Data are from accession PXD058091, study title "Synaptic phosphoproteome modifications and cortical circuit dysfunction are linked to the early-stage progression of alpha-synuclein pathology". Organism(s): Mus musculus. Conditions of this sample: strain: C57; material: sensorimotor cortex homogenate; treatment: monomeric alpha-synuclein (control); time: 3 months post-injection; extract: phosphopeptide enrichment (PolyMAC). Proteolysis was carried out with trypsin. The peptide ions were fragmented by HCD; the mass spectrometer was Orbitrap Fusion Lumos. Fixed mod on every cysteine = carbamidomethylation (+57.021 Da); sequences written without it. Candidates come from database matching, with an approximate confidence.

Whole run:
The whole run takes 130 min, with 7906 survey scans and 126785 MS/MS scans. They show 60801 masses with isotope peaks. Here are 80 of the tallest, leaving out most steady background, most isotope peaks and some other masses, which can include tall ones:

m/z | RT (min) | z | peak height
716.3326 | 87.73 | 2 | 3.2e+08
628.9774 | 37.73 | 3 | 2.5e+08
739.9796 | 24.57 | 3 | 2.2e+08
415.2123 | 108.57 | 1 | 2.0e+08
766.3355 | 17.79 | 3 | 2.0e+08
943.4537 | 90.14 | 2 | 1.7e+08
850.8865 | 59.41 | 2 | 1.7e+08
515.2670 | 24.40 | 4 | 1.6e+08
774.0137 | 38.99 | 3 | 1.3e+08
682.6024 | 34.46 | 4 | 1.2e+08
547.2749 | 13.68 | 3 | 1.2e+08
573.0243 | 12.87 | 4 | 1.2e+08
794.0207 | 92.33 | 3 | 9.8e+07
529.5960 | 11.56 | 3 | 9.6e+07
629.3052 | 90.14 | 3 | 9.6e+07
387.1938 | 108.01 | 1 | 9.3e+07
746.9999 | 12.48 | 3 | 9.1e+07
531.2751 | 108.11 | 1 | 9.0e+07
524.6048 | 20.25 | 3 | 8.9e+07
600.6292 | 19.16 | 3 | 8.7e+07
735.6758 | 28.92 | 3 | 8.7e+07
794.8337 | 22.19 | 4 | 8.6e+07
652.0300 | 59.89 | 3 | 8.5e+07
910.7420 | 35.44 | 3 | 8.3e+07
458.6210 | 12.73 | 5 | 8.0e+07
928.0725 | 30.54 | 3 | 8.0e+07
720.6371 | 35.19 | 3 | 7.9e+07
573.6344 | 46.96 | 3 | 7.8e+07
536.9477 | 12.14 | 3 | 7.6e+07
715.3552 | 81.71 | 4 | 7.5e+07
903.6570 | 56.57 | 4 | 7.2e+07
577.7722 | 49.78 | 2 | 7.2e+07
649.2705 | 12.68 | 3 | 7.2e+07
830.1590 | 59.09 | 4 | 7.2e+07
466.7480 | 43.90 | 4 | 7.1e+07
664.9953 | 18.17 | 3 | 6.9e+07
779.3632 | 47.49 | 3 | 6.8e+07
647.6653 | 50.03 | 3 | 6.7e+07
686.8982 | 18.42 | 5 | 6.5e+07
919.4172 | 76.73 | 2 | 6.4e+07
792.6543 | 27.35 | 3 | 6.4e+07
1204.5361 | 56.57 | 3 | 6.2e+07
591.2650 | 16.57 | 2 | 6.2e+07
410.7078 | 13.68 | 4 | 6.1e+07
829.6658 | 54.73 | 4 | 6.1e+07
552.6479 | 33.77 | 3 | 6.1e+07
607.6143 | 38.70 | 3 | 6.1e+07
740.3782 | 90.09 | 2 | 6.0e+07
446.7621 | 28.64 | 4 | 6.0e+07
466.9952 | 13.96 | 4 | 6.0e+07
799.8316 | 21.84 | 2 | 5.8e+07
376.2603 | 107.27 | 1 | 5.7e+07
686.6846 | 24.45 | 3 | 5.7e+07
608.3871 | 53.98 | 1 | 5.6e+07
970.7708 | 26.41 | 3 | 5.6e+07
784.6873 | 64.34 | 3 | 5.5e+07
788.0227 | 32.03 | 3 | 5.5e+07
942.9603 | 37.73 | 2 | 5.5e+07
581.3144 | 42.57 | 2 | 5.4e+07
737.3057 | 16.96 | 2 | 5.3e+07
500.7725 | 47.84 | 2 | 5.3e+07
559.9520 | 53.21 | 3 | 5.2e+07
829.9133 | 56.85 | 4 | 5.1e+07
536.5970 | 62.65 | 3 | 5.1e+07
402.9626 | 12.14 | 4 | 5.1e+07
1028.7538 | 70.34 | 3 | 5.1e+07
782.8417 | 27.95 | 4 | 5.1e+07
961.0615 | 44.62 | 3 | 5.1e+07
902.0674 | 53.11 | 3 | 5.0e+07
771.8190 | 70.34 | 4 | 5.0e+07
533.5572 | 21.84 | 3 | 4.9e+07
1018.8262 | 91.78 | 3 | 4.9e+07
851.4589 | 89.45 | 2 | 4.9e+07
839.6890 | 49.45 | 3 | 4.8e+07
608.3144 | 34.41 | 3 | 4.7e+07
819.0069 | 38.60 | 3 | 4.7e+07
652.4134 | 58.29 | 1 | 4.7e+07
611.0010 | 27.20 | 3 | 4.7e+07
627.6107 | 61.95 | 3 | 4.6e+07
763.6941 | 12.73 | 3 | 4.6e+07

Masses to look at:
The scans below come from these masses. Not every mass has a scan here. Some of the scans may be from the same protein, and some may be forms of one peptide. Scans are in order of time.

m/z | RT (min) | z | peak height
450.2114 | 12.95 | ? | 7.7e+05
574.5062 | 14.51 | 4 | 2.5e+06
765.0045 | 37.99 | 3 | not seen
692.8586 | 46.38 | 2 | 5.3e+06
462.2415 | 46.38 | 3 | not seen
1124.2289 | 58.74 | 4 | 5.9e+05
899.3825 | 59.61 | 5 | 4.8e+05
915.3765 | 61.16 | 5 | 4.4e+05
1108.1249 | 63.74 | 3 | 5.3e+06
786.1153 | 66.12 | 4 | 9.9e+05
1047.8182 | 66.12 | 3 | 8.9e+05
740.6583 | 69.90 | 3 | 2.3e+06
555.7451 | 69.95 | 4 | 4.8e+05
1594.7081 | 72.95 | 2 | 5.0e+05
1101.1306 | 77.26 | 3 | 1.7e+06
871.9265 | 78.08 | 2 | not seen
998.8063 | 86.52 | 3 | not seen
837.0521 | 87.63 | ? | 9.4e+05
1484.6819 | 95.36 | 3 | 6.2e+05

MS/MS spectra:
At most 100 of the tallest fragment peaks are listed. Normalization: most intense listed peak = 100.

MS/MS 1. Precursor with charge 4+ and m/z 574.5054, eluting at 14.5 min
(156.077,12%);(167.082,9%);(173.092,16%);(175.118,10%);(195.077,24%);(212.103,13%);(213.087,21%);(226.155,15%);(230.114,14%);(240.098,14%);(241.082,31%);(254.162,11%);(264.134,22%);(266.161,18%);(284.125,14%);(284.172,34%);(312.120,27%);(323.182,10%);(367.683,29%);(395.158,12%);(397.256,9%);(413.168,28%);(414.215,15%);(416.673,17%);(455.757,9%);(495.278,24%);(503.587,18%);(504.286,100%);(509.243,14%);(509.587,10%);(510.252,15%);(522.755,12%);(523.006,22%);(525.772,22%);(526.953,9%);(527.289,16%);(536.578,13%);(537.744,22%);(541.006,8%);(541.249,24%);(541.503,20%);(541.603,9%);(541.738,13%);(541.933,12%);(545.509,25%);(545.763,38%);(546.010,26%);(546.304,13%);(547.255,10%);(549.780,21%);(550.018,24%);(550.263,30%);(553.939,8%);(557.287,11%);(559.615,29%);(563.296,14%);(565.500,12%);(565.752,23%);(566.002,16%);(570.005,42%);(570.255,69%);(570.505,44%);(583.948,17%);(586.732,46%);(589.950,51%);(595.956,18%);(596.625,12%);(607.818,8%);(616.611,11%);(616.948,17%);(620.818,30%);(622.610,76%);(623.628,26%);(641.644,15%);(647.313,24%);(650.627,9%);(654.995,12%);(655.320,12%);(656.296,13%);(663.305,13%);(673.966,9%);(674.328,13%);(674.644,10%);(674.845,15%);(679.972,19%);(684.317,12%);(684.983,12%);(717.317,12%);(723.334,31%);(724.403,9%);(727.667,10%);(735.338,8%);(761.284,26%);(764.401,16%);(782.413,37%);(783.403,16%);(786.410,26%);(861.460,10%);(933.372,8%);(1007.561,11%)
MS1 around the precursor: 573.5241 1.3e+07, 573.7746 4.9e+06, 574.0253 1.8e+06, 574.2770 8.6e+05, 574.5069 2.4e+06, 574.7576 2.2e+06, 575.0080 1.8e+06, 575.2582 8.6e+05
Fragment matches: 230.114 -> a2, 240.098 -> b2-H2O, 241.082 -> b2-NH3, 266.161 -> y2-H2O, 284.172 -> y2, 312.120 -> b3-NH3, 397.256 -> y3, 413.168 -> b4-NH3, 416.673 -> b7-H2O++, 455.757 -> y7++, 495.278 -> y8-H2O++, 504.286 -> y8++, 570.005 -> precursor-H2O++++, 570.255 -> precursor-NH3++++, 570.505 -> precursor-NH3++++ isotope, 622.610 -> y14+++, 656.296 -> y15+++, 679.972 -> y16+++, 723.334 -> y11++, 724.403 -> int(PKEQQL), 764.401 -> y6-H2O, 782.413 -> y6, 1007.561 -> y8
Best candidate: QEATPRS(+79.97)PCT(+79.97)PKEQQLHK
Estimated probability: 75%
Alternative assignments: QEAT(+79.97)PRS(+79.97)PCTPKEQQLHK - 15%; QEAT(+79.97)PRSPCT(+79.97)PKEQQLHK - 5%

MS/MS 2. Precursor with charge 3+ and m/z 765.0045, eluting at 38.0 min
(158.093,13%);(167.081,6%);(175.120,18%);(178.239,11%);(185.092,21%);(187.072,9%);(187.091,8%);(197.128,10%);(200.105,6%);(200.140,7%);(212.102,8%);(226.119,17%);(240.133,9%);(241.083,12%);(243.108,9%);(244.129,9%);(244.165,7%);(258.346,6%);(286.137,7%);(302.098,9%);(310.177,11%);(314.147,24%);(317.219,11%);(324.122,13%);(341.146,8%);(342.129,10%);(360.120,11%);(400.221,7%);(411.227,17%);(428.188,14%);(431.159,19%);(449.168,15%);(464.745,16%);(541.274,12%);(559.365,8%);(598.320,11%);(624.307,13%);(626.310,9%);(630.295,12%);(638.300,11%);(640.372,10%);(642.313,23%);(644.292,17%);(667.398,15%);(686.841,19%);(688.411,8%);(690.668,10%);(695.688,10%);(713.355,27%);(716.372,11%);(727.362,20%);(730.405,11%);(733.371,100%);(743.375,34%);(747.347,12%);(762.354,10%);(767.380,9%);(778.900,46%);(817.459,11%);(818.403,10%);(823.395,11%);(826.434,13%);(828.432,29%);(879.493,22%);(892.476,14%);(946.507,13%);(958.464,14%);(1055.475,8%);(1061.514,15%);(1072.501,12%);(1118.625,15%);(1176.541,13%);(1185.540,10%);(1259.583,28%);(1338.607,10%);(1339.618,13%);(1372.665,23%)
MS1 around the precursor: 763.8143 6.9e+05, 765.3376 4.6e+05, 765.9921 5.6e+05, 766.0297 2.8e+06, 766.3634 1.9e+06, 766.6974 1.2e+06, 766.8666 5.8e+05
Fragment matches: 158.093 -> a2, 310.177 -> y2, 314.147 -> b3, 411.227 -> y3, 428.188 -> b4, 541.274 -> b5, 743.375 -> y6, 958.464 -> y8, 1055.475 -> y9-NH3, 1072.501 -> y9
Best candidate: NAQNINPS(+79.97)SSQNSQNFATYK
Estimated probability: 35%
Alternative assignments: NAQNINPSS(+79.97)SQNSQNFATYK - 35%; NAQNINPSSS(+79.97)QNSQNFATYK - 20%

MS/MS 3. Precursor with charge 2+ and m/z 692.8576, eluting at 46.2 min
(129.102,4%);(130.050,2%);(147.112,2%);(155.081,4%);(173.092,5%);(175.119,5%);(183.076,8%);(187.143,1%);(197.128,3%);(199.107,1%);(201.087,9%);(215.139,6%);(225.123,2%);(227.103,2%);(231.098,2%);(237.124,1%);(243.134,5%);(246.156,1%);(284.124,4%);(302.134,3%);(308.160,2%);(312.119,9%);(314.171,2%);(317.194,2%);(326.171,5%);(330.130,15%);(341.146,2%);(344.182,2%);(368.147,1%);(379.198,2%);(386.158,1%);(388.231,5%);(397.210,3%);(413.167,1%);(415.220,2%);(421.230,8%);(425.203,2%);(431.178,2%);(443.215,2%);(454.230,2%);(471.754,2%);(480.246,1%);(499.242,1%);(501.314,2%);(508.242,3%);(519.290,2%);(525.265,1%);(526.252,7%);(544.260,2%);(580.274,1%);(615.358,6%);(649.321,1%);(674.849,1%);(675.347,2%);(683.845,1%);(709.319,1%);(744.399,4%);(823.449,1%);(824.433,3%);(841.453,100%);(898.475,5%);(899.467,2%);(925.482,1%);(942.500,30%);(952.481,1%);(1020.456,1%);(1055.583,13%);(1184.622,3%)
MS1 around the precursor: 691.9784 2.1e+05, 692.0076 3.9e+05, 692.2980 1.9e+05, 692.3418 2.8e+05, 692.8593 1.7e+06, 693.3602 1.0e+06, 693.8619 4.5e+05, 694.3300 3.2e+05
Fragment matches: 173.092 -> a2, 175.119 -> y1, 183.076 -> b2-H2O, 187.143 -> int(LT-CO), 197.128 -> int(LT-H2O), 199.107 -> int(TP), 201.087 -> b2, 215.139 -> int(LT), 225.123 -> int(EL-H2O), 227.103 -> int(PE), 243.134 -> int(EL), 246.156 -> y2, 302.134 -> a3, 312.119 -> b3-H2O, 314.171 -> int(AEL), 317.194 -> y3, 326.171 -> int(ELT-H2O), 330.130 -> b3, 341.146 -> int(PEN), 344.182 -> int(ELT), 388.231 -> y4, 415.220 -> a4, 421.230 -> y8++, 425.203 -> b4-H2O, 443.215 -> b4, 454.230 -> int(PENI), 471.754 -> y9++, 501.314 -> y5, 519.290 -> y10-H2O++, 525.265 -> int(PENIA), 526.252 -> b5-H2O, 544.260 -> b5, 615.358 -> y6, 683.845 -> precursor-H2O++, 744.399 -> y7, 823.449 -> y8-H2O, 824.433 -> y8-NH3, 841.453 -> y8, 925.482 -> y9-NH3, 942.500 -> y9, 1055.583 -> y10, 1184.622 -> y11
Best candidate: EAELTPENIAAAR
Estimated probability: 99%

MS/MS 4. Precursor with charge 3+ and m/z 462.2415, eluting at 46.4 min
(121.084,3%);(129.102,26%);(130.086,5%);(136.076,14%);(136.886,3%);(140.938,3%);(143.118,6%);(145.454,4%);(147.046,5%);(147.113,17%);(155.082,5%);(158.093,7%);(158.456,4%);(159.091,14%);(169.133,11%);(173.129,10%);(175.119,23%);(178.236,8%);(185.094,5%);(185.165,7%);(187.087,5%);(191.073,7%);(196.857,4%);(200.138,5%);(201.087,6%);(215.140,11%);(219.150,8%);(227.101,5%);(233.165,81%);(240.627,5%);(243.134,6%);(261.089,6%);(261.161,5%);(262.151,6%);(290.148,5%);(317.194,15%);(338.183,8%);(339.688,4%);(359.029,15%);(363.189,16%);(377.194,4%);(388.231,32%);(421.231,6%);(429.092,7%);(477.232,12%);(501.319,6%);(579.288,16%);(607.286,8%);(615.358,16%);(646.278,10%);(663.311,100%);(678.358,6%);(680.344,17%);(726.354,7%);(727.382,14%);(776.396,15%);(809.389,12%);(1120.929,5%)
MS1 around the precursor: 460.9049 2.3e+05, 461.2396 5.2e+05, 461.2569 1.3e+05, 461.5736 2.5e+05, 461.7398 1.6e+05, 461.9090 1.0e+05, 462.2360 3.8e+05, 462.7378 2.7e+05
Same neutral mass as scan 3, in a different charge state and at about the same time. Recurring here: scan 3's b2, y1, y3, y4, y5, y6 and y8++.
Fragment matches: 158.093 -> y1-NH3, 175.119 -> y1, 201.087 -> b2, 317.194 -> y3, 388.231 -> y4, 421.231 -> y8++, 501.319 -> y5, 615.358 -> y6, 727.382 -> y7-NH3
Best candidate: EAELTPENIAAAR
Estimated probability: 99%
Another precursor seems to contribute: FIWNSEK/2 at m/z 462.24, with 147.113 -> y1, 261.161 -> b2, 363.189 -> y3, 477.232 -> y4, 663.311 -> y5, 776.396 -> y6

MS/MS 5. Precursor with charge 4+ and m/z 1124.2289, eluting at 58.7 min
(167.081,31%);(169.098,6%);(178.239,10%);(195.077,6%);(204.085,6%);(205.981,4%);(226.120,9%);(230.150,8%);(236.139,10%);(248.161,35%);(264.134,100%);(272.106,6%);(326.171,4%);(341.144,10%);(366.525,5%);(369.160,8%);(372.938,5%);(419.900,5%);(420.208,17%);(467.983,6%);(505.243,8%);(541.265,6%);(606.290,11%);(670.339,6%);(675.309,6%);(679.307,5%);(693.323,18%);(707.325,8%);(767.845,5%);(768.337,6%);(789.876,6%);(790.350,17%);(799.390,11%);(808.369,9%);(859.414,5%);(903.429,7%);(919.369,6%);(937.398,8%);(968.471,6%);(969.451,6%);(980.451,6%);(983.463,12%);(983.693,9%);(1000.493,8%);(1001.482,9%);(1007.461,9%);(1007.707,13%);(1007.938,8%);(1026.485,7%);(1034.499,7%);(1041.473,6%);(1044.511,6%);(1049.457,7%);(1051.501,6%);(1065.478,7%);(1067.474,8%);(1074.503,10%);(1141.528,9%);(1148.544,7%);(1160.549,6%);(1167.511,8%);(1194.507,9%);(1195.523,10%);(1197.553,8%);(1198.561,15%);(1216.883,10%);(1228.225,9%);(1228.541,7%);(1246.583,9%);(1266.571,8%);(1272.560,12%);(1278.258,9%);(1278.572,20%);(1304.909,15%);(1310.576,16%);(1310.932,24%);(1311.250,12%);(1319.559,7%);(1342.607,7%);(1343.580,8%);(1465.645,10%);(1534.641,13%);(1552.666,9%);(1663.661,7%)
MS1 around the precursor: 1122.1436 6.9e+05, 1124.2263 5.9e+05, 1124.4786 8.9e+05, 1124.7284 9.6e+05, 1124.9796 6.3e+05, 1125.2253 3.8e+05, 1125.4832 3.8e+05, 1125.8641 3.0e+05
Fragment matches: 230.150 -> y2-H2O, 248.161 -> y2, 272.106 -> b3-H3PO4, 326.171 -> int(PVE), 341.144 -> int(PQD), 369.160 -> b4-H3PO4, 420.208 -> y4, 606.290 -> y5, 670.339 -> int(PVEEKS), 675.309 -> y6-H2O, 693.323 -> y6, 707.325 -> b8-H3PO4, 790.350 -> y7-H2O, 919.369 -> y8-H2O, 937.398 -> y8, 1167.511 -> y20-NH3++, 1194.507 -> y10-H2O, 1310.576 -> y35+++, 1534.641 -> y13-H2O, 1552.666 -> y13
Best candidate: MAS(+79.97)PPPSGPPSAAHTPFHQS(+79.97)PVEEKSEPQDFQEDSWGDTK at M+1
Estimated probability: 15%
Alternative assignments: MASPPPSGPPSAAHT(+79.97)PFHQS(+79.97)PVEEKSEPQDFQEDSWGDTK at M+1 - 10%; MAS(+79.97)PPPSGPPSAAHT(+79.97)PFHQSPVEEKSEPQDFQEDSWGDTK at M+1 - 10%; MASPPPSGPPSAAHTPFHQS(+79.97)PVEEKSEPQDFQEDS(+79.97)WGDTK at M+1 - 10%

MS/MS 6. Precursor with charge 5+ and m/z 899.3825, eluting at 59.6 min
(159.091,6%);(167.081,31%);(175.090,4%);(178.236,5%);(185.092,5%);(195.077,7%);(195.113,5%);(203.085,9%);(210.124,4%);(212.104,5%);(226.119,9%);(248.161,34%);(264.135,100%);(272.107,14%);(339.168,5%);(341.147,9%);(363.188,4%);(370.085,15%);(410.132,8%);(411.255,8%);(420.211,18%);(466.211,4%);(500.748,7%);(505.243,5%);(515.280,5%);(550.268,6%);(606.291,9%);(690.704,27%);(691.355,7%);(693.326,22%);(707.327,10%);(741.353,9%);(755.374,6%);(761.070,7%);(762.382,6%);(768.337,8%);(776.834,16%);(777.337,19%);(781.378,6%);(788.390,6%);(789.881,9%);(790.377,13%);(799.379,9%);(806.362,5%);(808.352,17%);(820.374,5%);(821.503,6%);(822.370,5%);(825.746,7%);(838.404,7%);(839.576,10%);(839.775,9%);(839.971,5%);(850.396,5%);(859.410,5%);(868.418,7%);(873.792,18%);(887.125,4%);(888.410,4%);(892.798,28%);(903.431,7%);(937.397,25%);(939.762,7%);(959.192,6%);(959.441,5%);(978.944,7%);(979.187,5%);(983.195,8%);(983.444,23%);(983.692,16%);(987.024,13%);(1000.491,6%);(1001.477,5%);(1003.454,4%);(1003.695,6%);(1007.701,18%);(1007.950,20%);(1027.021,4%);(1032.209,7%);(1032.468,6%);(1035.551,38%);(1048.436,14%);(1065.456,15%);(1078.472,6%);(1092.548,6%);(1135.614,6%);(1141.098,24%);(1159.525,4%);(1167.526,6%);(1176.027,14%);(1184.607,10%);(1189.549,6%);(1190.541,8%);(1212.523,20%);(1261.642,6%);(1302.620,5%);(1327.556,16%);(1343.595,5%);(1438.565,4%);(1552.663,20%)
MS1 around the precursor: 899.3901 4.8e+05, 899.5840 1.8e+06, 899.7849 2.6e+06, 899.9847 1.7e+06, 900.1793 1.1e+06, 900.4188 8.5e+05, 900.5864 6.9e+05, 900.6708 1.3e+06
Fragment matches: 159.091 -> imm. W, 175.090 -> a2, 203.085 -> b2, 248.161 -> y2, 272.107 -> b3-H3PO4, 339.168 -> int(PPSG), 341.147 -> int(PQD), 363.188 -> y3, 370.085 -> b3, 420.211 -> y4, 466.211 -> b5-H3PO4, 606.291 -> y5, 693.326 -> y6, 707.327 -> b8-H3PO4, 776.834 -> y13++, 777.337 -> y13++ isotope, 808.352 -> y7, 937.397 -> y8, 1048.436 -> y9-NH3, 1065.456 -> y9, 1176.027 -> y20++, 1212.523 -> y10, 1327.556 -> y11, 1552.663 -> y13
Best candidate: MAS(+79.97)PPPSGPPSAAHTPFHQS(+79.97)PVEEKSEPQDFQEDSWGDTK
Estimated probability: 45%
Alternative assignments: MAS(+79.97)PPPSGPPSAAHT(+79.97)PFHQSPVEEKSEPQDFQEDSWGDTK - 30%; MAS(+79.97)PPPSGPPS(+79.97)AAHTPFHQSPVEEKSEPQDFQEDSWGDTK - 10%

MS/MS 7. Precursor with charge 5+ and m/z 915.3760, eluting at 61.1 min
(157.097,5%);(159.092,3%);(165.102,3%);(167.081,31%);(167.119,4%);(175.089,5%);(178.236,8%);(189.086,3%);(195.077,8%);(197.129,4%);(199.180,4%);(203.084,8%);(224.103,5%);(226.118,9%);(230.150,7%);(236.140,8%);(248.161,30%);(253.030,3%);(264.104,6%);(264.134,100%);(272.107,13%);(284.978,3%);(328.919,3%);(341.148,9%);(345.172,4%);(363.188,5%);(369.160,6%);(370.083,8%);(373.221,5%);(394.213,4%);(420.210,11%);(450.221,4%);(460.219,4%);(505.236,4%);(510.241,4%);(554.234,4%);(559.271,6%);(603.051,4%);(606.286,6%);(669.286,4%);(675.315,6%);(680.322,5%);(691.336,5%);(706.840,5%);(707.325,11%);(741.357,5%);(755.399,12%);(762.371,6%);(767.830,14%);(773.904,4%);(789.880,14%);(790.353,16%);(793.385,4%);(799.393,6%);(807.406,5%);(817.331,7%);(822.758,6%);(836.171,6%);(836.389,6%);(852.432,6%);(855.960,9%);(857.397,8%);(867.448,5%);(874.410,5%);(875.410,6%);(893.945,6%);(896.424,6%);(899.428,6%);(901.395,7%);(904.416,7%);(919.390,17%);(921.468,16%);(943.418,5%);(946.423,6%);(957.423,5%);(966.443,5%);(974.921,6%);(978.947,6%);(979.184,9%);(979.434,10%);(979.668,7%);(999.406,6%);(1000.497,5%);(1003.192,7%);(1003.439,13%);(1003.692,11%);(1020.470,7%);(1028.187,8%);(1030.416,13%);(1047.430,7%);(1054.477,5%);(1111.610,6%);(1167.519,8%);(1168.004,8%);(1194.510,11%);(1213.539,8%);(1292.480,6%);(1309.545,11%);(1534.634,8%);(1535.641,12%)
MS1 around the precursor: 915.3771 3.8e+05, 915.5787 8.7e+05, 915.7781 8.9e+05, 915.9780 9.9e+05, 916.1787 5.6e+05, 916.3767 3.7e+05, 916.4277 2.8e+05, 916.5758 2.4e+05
Fragment matches: 159.092 -> imm. W, 175.089 -> a2, 203.084 -> b2, 230.150 -> y2-H2O, 248.161 -> y2, 272.107 -> b3-H3PO4, 341.148 -> int(PQD), 345.172 -> y3-H2O, 363.188 -> y3, 369.160 -> b4-H3PO4, 370.083 -> b3, 420.210 -> y4, 606.286 -> y5, 675.315 -> y6-H3PO4, 707.325 -> b8-H3PO4, 767.830 -> y13-H3PO4++, 875.410 -> b18-H3PO4++, 919.390 -> y8-H3PO4, 979.434 -> b19-H2O++, 999.406 -> b10, 1047.430 -> y9-H3PO4, 1194.510 -> y10-H3PO4, 1292.480 -> y10, 1309.545 -> y11-H3PO4, 1534.634 -> y13-H3PO4, 1535.641 -> y13-H3PO4 isotope
Best candidate: MAS(+79.97)PPPSGPPSAAHTPFHQS(+79.97)PVEEKSEPQDFQEDS(+79.97)WGDTK
Estimated probability: 65%
Alternative assignments: MAS(+79.97)PPPSGPPSAAHT(+79.97)PFHQSPVEEKSEPQDFQEDS(+79.97)WGDTK - 10%

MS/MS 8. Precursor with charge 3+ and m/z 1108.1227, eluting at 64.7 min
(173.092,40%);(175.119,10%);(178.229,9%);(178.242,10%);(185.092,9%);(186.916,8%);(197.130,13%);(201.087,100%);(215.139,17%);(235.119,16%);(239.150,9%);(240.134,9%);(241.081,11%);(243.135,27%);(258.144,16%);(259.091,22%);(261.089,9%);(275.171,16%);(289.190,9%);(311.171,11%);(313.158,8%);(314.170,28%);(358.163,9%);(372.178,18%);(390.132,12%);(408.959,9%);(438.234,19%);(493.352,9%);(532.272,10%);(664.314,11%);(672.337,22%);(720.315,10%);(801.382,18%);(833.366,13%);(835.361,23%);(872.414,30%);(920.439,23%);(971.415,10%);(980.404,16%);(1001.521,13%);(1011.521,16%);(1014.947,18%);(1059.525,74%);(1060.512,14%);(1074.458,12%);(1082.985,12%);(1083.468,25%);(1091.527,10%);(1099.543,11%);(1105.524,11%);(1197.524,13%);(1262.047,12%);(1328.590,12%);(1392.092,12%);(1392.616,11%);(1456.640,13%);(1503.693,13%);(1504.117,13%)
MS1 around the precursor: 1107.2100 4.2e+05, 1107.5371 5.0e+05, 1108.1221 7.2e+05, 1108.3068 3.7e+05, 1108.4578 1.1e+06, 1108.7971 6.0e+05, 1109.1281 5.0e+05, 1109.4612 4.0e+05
Fragment matches: 173.092 -> a2, 201.087 -> b2, 258.144 -> y2-NH3, 275.171 -> y2, 314.170 -> b3, 358.163 -> int(EEV), 372.178 -> int(ELE), 390.132 -> int(EEM), 438.234 -> y3, 672.337 -> y5, 720.315 -> y11++, 801.382 -> y6, 872.414 -> y7, 1197.524 -> b10
Best candidate: AELEEMEEVHPSDEEEEET(+79.97)KAESFYQK
Estimated probability: 50%
Alternative assignments: AELEEMEEVHPS(+79.97)DEEEEETKAESFYQK - 40%

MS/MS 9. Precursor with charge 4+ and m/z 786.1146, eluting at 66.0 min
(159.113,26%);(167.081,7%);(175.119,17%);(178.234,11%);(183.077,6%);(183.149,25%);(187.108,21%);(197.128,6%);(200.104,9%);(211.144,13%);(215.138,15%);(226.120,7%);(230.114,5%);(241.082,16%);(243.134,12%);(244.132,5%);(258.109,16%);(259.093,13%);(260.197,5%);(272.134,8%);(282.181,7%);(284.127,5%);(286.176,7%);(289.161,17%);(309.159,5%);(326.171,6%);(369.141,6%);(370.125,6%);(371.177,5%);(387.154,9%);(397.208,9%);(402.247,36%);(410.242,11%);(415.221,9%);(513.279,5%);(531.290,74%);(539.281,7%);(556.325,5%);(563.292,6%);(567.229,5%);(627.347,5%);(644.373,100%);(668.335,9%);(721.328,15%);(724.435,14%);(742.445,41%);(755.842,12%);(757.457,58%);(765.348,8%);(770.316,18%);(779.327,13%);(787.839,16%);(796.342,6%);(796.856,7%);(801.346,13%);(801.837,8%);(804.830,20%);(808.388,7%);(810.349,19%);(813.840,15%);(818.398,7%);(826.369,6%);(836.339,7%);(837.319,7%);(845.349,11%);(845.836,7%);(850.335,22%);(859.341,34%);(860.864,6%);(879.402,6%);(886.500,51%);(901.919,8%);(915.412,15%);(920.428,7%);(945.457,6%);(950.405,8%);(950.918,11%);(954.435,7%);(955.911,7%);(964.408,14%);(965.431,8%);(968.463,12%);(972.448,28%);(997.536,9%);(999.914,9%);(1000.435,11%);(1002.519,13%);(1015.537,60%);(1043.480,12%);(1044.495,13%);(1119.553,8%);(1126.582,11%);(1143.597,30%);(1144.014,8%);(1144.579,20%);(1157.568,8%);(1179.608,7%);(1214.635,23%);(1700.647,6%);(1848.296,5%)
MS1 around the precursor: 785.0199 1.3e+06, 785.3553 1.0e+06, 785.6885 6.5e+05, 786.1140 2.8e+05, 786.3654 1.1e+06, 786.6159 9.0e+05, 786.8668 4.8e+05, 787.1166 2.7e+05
Fragment matches: 159.113 -> a2, 175.119 -> y1, 183.149 -> int(PL-CO), 187.108 -> b2, 200.104 -> int(AQ), 211.144 -> int(PL), 215.138 -> int(EI-CO), 230.114 -> int(TQ), 241.082 -> int(EE-H2O), 243.134 -> int(EI), 258.109 -> int(QE), 259.093 -> int(EE), 272.134 -> y2-NH3, 282.181 -> int(PLA), 286.176 -> b3, 289.161 -> y2, 369.141 -> int(QEE-H2O), 371.177 -> int(CPL), 387.154 -> int(QEE), 402.247 -> y3, 410.242 -> int(PLAQ), 513.279 -> y4-H2O, 531.290 -> y4, 539.281 -> int(PLAQE), 563.292 -> y9-H2O++, 627.347 -> y5-NH3, 644.373 -> y5, 757.457 -> y6, 770.316 -> b14-H2O++, 779.327 -> b14++, 810.349 -> b15-H3PO4++, 850.335 -> b15-H2O++, 859.341 -> b15++, 886.500 -> y7, 915.412 -> b17-H3PO4++, 945.457 -> b9, 964.408 -> b17++, 997.536 -> y8-H2O, 999.914 -> b18++, 1015.537 -> y8, 1126.582 -> y9-NH3, 1143.597 -> y9, 1144.014 -> b21-H3PO4++, 1214.635 -> y10, 1700.647 -> b15-NH3
Best candidate: SVVNSPHHSTQS(+79.97)DTCPLAQEEILEINR
Estimated probability: 40%
Alternative assignments: SVVNSPHHST(+79.97)QSDTCPLAQEEILEINR - 25%; SVVNS(+79.97)PHHSTQSDTCPLAQEEILEINR - 20%; SVVNSPHHSTQSDT(+79.97)CPLAQEEILEINR - 5%

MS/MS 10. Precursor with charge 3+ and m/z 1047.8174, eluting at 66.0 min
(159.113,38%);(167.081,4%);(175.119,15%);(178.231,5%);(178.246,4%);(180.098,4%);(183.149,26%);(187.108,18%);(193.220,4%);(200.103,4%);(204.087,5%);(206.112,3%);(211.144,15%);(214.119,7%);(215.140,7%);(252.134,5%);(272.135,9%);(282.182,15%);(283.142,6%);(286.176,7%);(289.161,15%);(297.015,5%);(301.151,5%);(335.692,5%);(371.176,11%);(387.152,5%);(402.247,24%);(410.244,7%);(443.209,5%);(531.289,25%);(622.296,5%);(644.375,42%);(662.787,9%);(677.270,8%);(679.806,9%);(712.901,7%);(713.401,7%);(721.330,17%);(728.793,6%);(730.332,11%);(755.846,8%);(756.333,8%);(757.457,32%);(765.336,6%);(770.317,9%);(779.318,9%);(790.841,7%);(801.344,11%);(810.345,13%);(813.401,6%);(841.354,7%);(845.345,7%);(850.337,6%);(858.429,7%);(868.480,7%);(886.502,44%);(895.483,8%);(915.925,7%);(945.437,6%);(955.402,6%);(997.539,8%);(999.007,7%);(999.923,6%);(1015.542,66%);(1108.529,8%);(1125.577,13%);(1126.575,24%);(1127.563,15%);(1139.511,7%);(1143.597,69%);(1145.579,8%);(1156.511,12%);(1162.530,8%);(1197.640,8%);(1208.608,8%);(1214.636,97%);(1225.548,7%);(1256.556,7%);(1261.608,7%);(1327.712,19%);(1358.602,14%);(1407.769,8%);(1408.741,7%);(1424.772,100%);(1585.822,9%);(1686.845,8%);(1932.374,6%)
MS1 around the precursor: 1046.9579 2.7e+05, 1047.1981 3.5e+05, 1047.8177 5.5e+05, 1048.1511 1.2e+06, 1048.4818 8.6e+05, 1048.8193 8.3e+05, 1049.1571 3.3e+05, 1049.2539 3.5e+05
Fragment matches: 159.113 -> a2, 175.119 -> y1, 183.149 -> int(PL-CO), 187.108 -> b2, 200.103 -> int(AQ), 211.144 -> int(PL), 214.119 -> int(VN), 272.135 -> y2-NH3, 282.182 -> int(PLA), 286.176 -> b3, 289.161 -> y2, 371.176 -> int(CPL), 387.152 -> int(QEE), 402.247 -> y3, 531.289 -> y4, 622.296 -> b12-H3PO4++, 644.375 -> y5, 679.806 -> b13-H3PO4++, 712.901 -> y12++, 713.401 -> y12++ isotope, 728.793 -> b13++, 730.332 -> b14-H3PO4++, 757.457 -> y6, 770.317 -> b14-H2O++, 779.318 -> b14++, 810.345 -> b15-H3PO4++, 850.337 -> b15-H2O++, 868.480 -> y7-H2O, 886.502 -> y7, 955.402 -> b17-H2O++, 997.539 -> y8-H2O, 999.923 -> b18++, 1015.542 -> y8, 1125.577 -> y9-H2O, 1126.575 -> y9-NH3, 1143.597 -> y9, 1162.530 -> y20-NH3++, 1214.636 -> y10, 1327.712 -> y11, 1358.602 -> b13-H3PO4, 1424.772 -> y12
Best candidate: SVVNS(+79.97)PHHSTQSDTCPLAQEEILEINR
Estimated probability: 30%
Alternative assignments: SVVNSPHHST(+79.97)QSDTCPLAQEEILEINR - 25%; SVVNSPHHSTQS(+79.97)DTCPLAQEEILEINR - 20%; SVVNSPHHS(+79.97)TQSDTCPLAQEEILEINR - 20%

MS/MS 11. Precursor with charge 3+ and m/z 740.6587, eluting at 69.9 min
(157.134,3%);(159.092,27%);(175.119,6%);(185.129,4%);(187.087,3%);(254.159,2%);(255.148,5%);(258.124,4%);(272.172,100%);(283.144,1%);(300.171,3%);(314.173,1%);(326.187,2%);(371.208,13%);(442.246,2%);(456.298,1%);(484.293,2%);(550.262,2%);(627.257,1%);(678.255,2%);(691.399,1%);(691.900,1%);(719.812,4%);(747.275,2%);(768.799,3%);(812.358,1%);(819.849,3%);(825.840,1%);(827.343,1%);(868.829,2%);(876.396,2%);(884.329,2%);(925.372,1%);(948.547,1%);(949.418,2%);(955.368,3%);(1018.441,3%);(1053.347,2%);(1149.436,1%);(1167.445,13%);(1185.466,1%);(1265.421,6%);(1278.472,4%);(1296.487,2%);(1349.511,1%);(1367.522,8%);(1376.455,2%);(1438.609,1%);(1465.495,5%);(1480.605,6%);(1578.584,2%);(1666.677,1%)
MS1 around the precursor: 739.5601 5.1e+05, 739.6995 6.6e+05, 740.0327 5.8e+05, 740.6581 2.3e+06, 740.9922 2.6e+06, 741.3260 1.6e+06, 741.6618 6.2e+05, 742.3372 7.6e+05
Fragment matches: 157.134 -> a2, 159.092 -> imm. W, 175.119 -> y1, 185.129 -> b2, 254.159 -> y2-H2O, 255.148 -> y2-NH3, 258.124 -> int(AW), 272.172 -> y2, 300.171 -> int(WL), 314.173 -> int(LAE), 371.208 -> b3, 442.246 -> int(AWLA), 456.298 -> a4, 484.293 -> b4, 550.262 -> y4, 719.812 -> y12-H3PO4++, 768.799 -> y12++, 812.358 -> y6, 819.849 -> y14-H3PO4++, 876.396 -> y15-H3PO4++, 949.418 -> y7, 1438.609 -> y12-H3PO4
Best candidate: LAWLAEPDAHS(+79.97)HFDYDPR
Estimated probability: 99%

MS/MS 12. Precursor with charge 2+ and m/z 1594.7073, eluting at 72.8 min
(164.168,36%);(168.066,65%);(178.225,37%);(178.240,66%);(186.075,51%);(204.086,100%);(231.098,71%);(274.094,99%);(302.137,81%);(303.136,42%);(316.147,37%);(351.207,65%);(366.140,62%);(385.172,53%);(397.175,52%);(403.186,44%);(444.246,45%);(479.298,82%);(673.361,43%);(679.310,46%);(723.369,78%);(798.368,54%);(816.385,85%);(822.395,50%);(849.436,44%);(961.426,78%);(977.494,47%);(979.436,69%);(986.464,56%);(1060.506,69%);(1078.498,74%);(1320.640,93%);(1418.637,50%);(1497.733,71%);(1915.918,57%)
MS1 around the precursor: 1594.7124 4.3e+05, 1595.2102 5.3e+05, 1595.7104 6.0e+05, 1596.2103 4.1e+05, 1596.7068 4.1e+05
Fragment matches: 231.098 -> b2, 302.137 -> b3, 351.207 -> y3, 385.172 -> b4-H2O, 403.186 -> b4, 479.298 -> y4, 723.369 -> y6, 798.368 -> b8-H2O, 816.385 -> b8, 961.426 -> b9-H2O, 979.436 -> b9, 1060.506 -> b10-H2O, 1078.498 -> b10
Best candidate: TEATQGLDYVPSAGTIS(+79.97)PTSS(+79.97)LEEDKGFK
Estimated probability: 10%
Alternative assignments: TEATQGLDYVPSAGTISPTS(+79.97)S(+79.97)LEEDKGFK - 10%; TEATQGLDYVPS(+79.97)AGTIS(+79.97)PTSSLEEDKGFK - 10%; TEATQGLDYVPSAGTIS(+79.97)PTS(+79.97)SLEEDKGFK - 10%

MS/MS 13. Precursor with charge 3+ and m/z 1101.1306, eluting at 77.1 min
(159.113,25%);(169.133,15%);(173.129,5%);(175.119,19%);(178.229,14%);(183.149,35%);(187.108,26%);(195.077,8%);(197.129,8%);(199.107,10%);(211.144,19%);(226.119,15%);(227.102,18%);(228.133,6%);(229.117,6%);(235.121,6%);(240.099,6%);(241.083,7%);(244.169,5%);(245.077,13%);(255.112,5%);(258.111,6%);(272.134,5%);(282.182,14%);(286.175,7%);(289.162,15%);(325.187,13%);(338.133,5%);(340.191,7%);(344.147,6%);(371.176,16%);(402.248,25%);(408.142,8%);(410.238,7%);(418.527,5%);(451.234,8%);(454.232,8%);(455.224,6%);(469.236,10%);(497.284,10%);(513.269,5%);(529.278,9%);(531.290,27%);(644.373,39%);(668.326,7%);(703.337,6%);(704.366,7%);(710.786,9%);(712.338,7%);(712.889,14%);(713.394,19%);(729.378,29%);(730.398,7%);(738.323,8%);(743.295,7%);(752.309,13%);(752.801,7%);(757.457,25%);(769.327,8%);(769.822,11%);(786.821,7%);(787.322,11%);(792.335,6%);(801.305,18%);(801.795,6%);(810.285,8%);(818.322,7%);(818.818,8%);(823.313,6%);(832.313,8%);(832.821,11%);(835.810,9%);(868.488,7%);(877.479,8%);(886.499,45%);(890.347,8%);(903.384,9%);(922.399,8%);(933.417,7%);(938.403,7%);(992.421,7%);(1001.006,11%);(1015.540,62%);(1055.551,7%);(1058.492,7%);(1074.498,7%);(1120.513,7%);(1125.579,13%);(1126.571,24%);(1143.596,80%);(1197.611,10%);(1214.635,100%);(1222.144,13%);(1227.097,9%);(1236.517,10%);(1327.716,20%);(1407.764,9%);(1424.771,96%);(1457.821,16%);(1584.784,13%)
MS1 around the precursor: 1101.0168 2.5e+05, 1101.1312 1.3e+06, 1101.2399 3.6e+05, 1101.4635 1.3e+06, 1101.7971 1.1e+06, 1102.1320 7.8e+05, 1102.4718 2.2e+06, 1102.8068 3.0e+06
Fragment matches: 159.113 -> a2, 175.119 -> y1, 183.149 -> int(PL-CO), 187.108 -> b2, 211.144 -> int(PL), 228.133 -> int(IN), 235.121 -> int(PH), 272.134 -> y2-NH3, 282.182 -> int(PLA), 286.175 -> b3, 289.162 -> y2, 371.176 -> int(CPL), 402.248 -> y3, 410.238 -> int(PLAQ), 469.236 -> b5-H3PO4, 531.290 -> y4, 644.373 -> y5, 668.326 -> int(PLAQEE), 712.889 -> y12++, 713.394 -> y12++ isotope, 757.457 -> y6, 868.488 -> y7-H2O, 886.499 -> y7, 1015.540 -> y8, 1125.579 -> y9-H2O, 1126.571 -> y9-NH3, 1143.596 -> y9, 1197.611 -> y10-NH3, 1214.635 -> y10, 1236.517 -> b11-H3PO4, 1327.716 -> y11, 1407.764 -> y12-NH3, 1424.771 -> y12, 1584.784 -> y13
Best candidate: SVVNS(+79.97)PHHS(+79.97)TQS(+79.97)DTCPLAQEEILEINR
Estimated probability: 45%
Alternative assignments: SVVNS(+79.97)PHHST(+79.97)QS(+79.97)DTCPLAQEEILEINR - 15%; SVVNS(+79.97)PHHS(+79.97)TQSDT(+79.97)CPLAQEEILEINR - 10%; SVVNS(+79.97)PHHS(+79.97)T(+79.97)QSDTCPLAQEEILEINR - 5%

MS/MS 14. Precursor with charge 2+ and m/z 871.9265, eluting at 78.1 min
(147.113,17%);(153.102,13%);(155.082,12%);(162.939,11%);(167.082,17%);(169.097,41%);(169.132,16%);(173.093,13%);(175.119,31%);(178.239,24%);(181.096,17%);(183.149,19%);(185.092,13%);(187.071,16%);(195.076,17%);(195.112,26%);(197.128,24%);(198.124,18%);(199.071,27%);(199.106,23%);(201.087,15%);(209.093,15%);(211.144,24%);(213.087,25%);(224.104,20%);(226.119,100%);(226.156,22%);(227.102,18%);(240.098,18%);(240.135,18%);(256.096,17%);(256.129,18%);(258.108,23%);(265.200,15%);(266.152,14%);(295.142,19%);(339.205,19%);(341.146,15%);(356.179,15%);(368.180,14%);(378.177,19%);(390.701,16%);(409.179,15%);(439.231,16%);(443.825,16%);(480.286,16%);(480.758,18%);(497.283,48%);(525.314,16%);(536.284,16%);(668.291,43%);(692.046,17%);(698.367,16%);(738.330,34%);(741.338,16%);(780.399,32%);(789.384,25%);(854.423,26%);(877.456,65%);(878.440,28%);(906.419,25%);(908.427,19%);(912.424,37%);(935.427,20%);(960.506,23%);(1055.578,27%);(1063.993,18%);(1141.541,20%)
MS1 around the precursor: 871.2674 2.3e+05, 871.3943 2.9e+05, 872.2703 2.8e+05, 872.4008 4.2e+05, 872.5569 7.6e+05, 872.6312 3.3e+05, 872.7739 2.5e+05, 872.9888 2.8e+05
Fragment matches: none made
Best candidate: no peptide assigned

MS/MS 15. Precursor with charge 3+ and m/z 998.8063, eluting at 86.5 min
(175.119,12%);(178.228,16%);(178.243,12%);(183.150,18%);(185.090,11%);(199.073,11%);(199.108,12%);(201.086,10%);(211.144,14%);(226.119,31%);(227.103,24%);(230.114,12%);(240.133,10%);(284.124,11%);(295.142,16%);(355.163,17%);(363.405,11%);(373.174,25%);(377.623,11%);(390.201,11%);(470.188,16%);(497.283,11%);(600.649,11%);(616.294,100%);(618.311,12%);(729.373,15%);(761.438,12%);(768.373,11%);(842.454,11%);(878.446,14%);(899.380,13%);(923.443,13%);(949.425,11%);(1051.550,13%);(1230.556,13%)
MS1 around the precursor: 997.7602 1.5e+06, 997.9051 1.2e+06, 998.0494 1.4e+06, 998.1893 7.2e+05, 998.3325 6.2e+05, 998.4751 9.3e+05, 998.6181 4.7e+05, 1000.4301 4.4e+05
Fragment matches: 185.090 -> b2, 295.142 -> b3-H2O, 373.174 -> y3-NH3, 390.201 -> y3, 470.188 -> int(PEQD), 616.294 -> y5, 729.373 -> y6, 842.454 -> y7
Best candidate: SPQAQDTLGSLAGGQTGCT(+79.97)IQLLPEQDK at M+1
Estimated probability: 15%
Alternative assignments: S(+79.97)PQAQDTLGSLAGGQTGCTIQLLPEQDK at M+1 - 15%; SPQAQDTLGS(+79.97)LAGGQTGCTIQLLPEQDK at M+1 - 10%; SPQAQDT(+79.97)LGSLAGGQTGCTIQLLPEQDK at M+1 - 10%

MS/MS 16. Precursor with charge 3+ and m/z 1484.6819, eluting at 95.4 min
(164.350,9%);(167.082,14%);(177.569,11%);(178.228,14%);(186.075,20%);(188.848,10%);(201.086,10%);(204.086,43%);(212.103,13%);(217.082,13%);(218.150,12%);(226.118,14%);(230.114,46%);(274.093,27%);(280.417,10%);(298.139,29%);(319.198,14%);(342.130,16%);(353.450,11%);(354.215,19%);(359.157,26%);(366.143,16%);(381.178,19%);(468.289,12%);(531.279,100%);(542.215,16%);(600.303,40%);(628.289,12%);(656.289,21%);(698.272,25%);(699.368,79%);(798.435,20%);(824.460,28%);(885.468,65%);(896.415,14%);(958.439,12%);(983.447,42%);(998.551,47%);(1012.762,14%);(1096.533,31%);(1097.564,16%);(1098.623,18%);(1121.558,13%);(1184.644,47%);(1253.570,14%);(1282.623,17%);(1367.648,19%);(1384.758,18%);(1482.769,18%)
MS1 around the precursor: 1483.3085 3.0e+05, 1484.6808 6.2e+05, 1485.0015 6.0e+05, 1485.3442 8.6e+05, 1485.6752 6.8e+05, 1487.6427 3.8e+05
Fragment matches: 201.086 -> int(AE), 212.103 -> b2-H2O, 217.082 -> int(TD), 218.150 -> y2, 226.118 -> int(PQ), 230.114 -> b2, 298.139 -> int(EPA), 319.198 -> y3, 342.130 -> b3-NH3, 354.215 -> int(PQK), 359.157 -> b3, 366.143 -> int(VVS(+79.97)), 531.279 -> y5, 542.215 -> int(PEDAE), 600.303 -> y6-H3PO4, 656.289 -> b6, 698.272 -> y6, 699.368 -> y7-H3PO4, 798.435 -> y8-H3PO4, 885.468 -> y9-H3PO4, 896.415 -> y8, 983.447 -> y9, 998.551 -> y10-H3PO4, 1096.533 -> y10, 1184.644 -> y12-H3PO4, 1253.570 -> b11, 1282.623 -> y12, 1384.758 -> y14-H3PO4
Best candidate: TQEPAEPQKDELLGFTDQSFS(+79.97)PEDAESLSVLSVVS(+79.97)PDTAK
Estimated probability: 65%
Alternative assignments: TQEPAEPQKDELLGFTDQS(+79.97)FSPEDAESLSVLSVVS(+79.97)PDTAK - 15%; TQEPAEPQKDELLGFT(+79.97)DQSFSPEDAESLSVLSVVS(+79.97)PDTAK - 5%

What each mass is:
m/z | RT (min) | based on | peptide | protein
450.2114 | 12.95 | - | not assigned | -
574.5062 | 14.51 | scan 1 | QEATPRS(+79.97)PCT(+79.97)PKEQQLHK (site uncertain) | Map1a
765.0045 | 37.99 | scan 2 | NAQNINPS(+79.97)SSQNSQNFATYK (site uncertain) | Gria2
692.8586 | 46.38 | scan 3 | EAELTPENIAAAR | Map1a
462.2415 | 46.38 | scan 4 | EAELTPENIAAAR | Map1a
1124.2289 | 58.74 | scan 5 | MAS(+79.97)PPPSGPPSAAHTPFHQS(+79.97)PVEEKSEPQDFQEDSWGDTK at M+1 (only a guess) | Map1a, if the peptide is right
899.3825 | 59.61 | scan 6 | MAS(+79.97)PPPSGPPSAAHTPFHQS(+79.97)PVEEKSEPQDFQEDSWGDTK (site uncertain) | Map1a
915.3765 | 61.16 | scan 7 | MAS(+79.97)PPPSGPPSAAHTPFHQS(+79.97)PVEEKSEPQDFQEDS(+79.97)WGDTK (uncertain) | Map1a, if the peptide is right
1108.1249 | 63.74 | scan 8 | AELEEMEEVHPSDEEEEET(+79.97)KAESFYQK (site uncertain) | Map1a
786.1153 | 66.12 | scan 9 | SVVNSPHHSTQS(+79.97)DTCPLAQEEILEINR (site uncertain) | Kcnc1
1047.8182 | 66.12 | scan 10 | SVVNS(+79.97)PHHSTQSDTCPLAQEEILEINR (site uncertain) | Kcnc1
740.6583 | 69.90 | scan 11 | LAWLAEPDAHS(+79.97)HFDYDPR | Kcnc1
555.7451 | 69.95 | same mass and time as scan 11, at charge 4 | LAWLAEPDAHS(+79.97)HFDYDPR | Kcnc1
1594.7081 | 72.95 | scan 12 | TEATQGLDYVPSAGTIS(+79.97)PTSS(+79.97)LEEDKGFK (only a guess) | Map1a, if the peptide is right
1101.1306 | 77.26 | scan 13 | SVVNS(+79.97)PHHS(+79.97)TQS(+79.97)DTCPLAQEEILEINR (only a guess) | Kcnc1, if the peptide is right
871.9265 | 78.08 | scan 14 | not assigned | -
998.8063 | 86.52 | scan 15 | SPQAQDTLGSLAGGQTGCT(+79.97)IQLLPEQDK at M+1 (only a guess) | Map1a, if the peptide is right
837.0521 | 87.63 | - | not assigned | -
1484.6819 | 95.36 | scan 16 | TQEPAEPQKDELLGFTDQSFS(+79.97)PEDAESLSVLSVVS(+79.97)PDTAK (site uncertain) | Map1a

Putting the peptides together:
- Scans 1, 3, 4, 6, 8 and 16: 5 peptides of Microtubule-associated protein 1A (Map1a, Q9QYR6). These scans cover residues 629-641, 656-682, 989-1028 and 1113-1170 of its 2776 residues. Scans 5, 7, 12 and 15 may belong here too.
- Scans 9, 10 and 11: 2 peptides of Voltage-gated potassium channel KCNC1 (Kcnc1, P15388). These scans cover residues 34-51 and 474-500 of its 511 residues. Scan 13 may belong here too.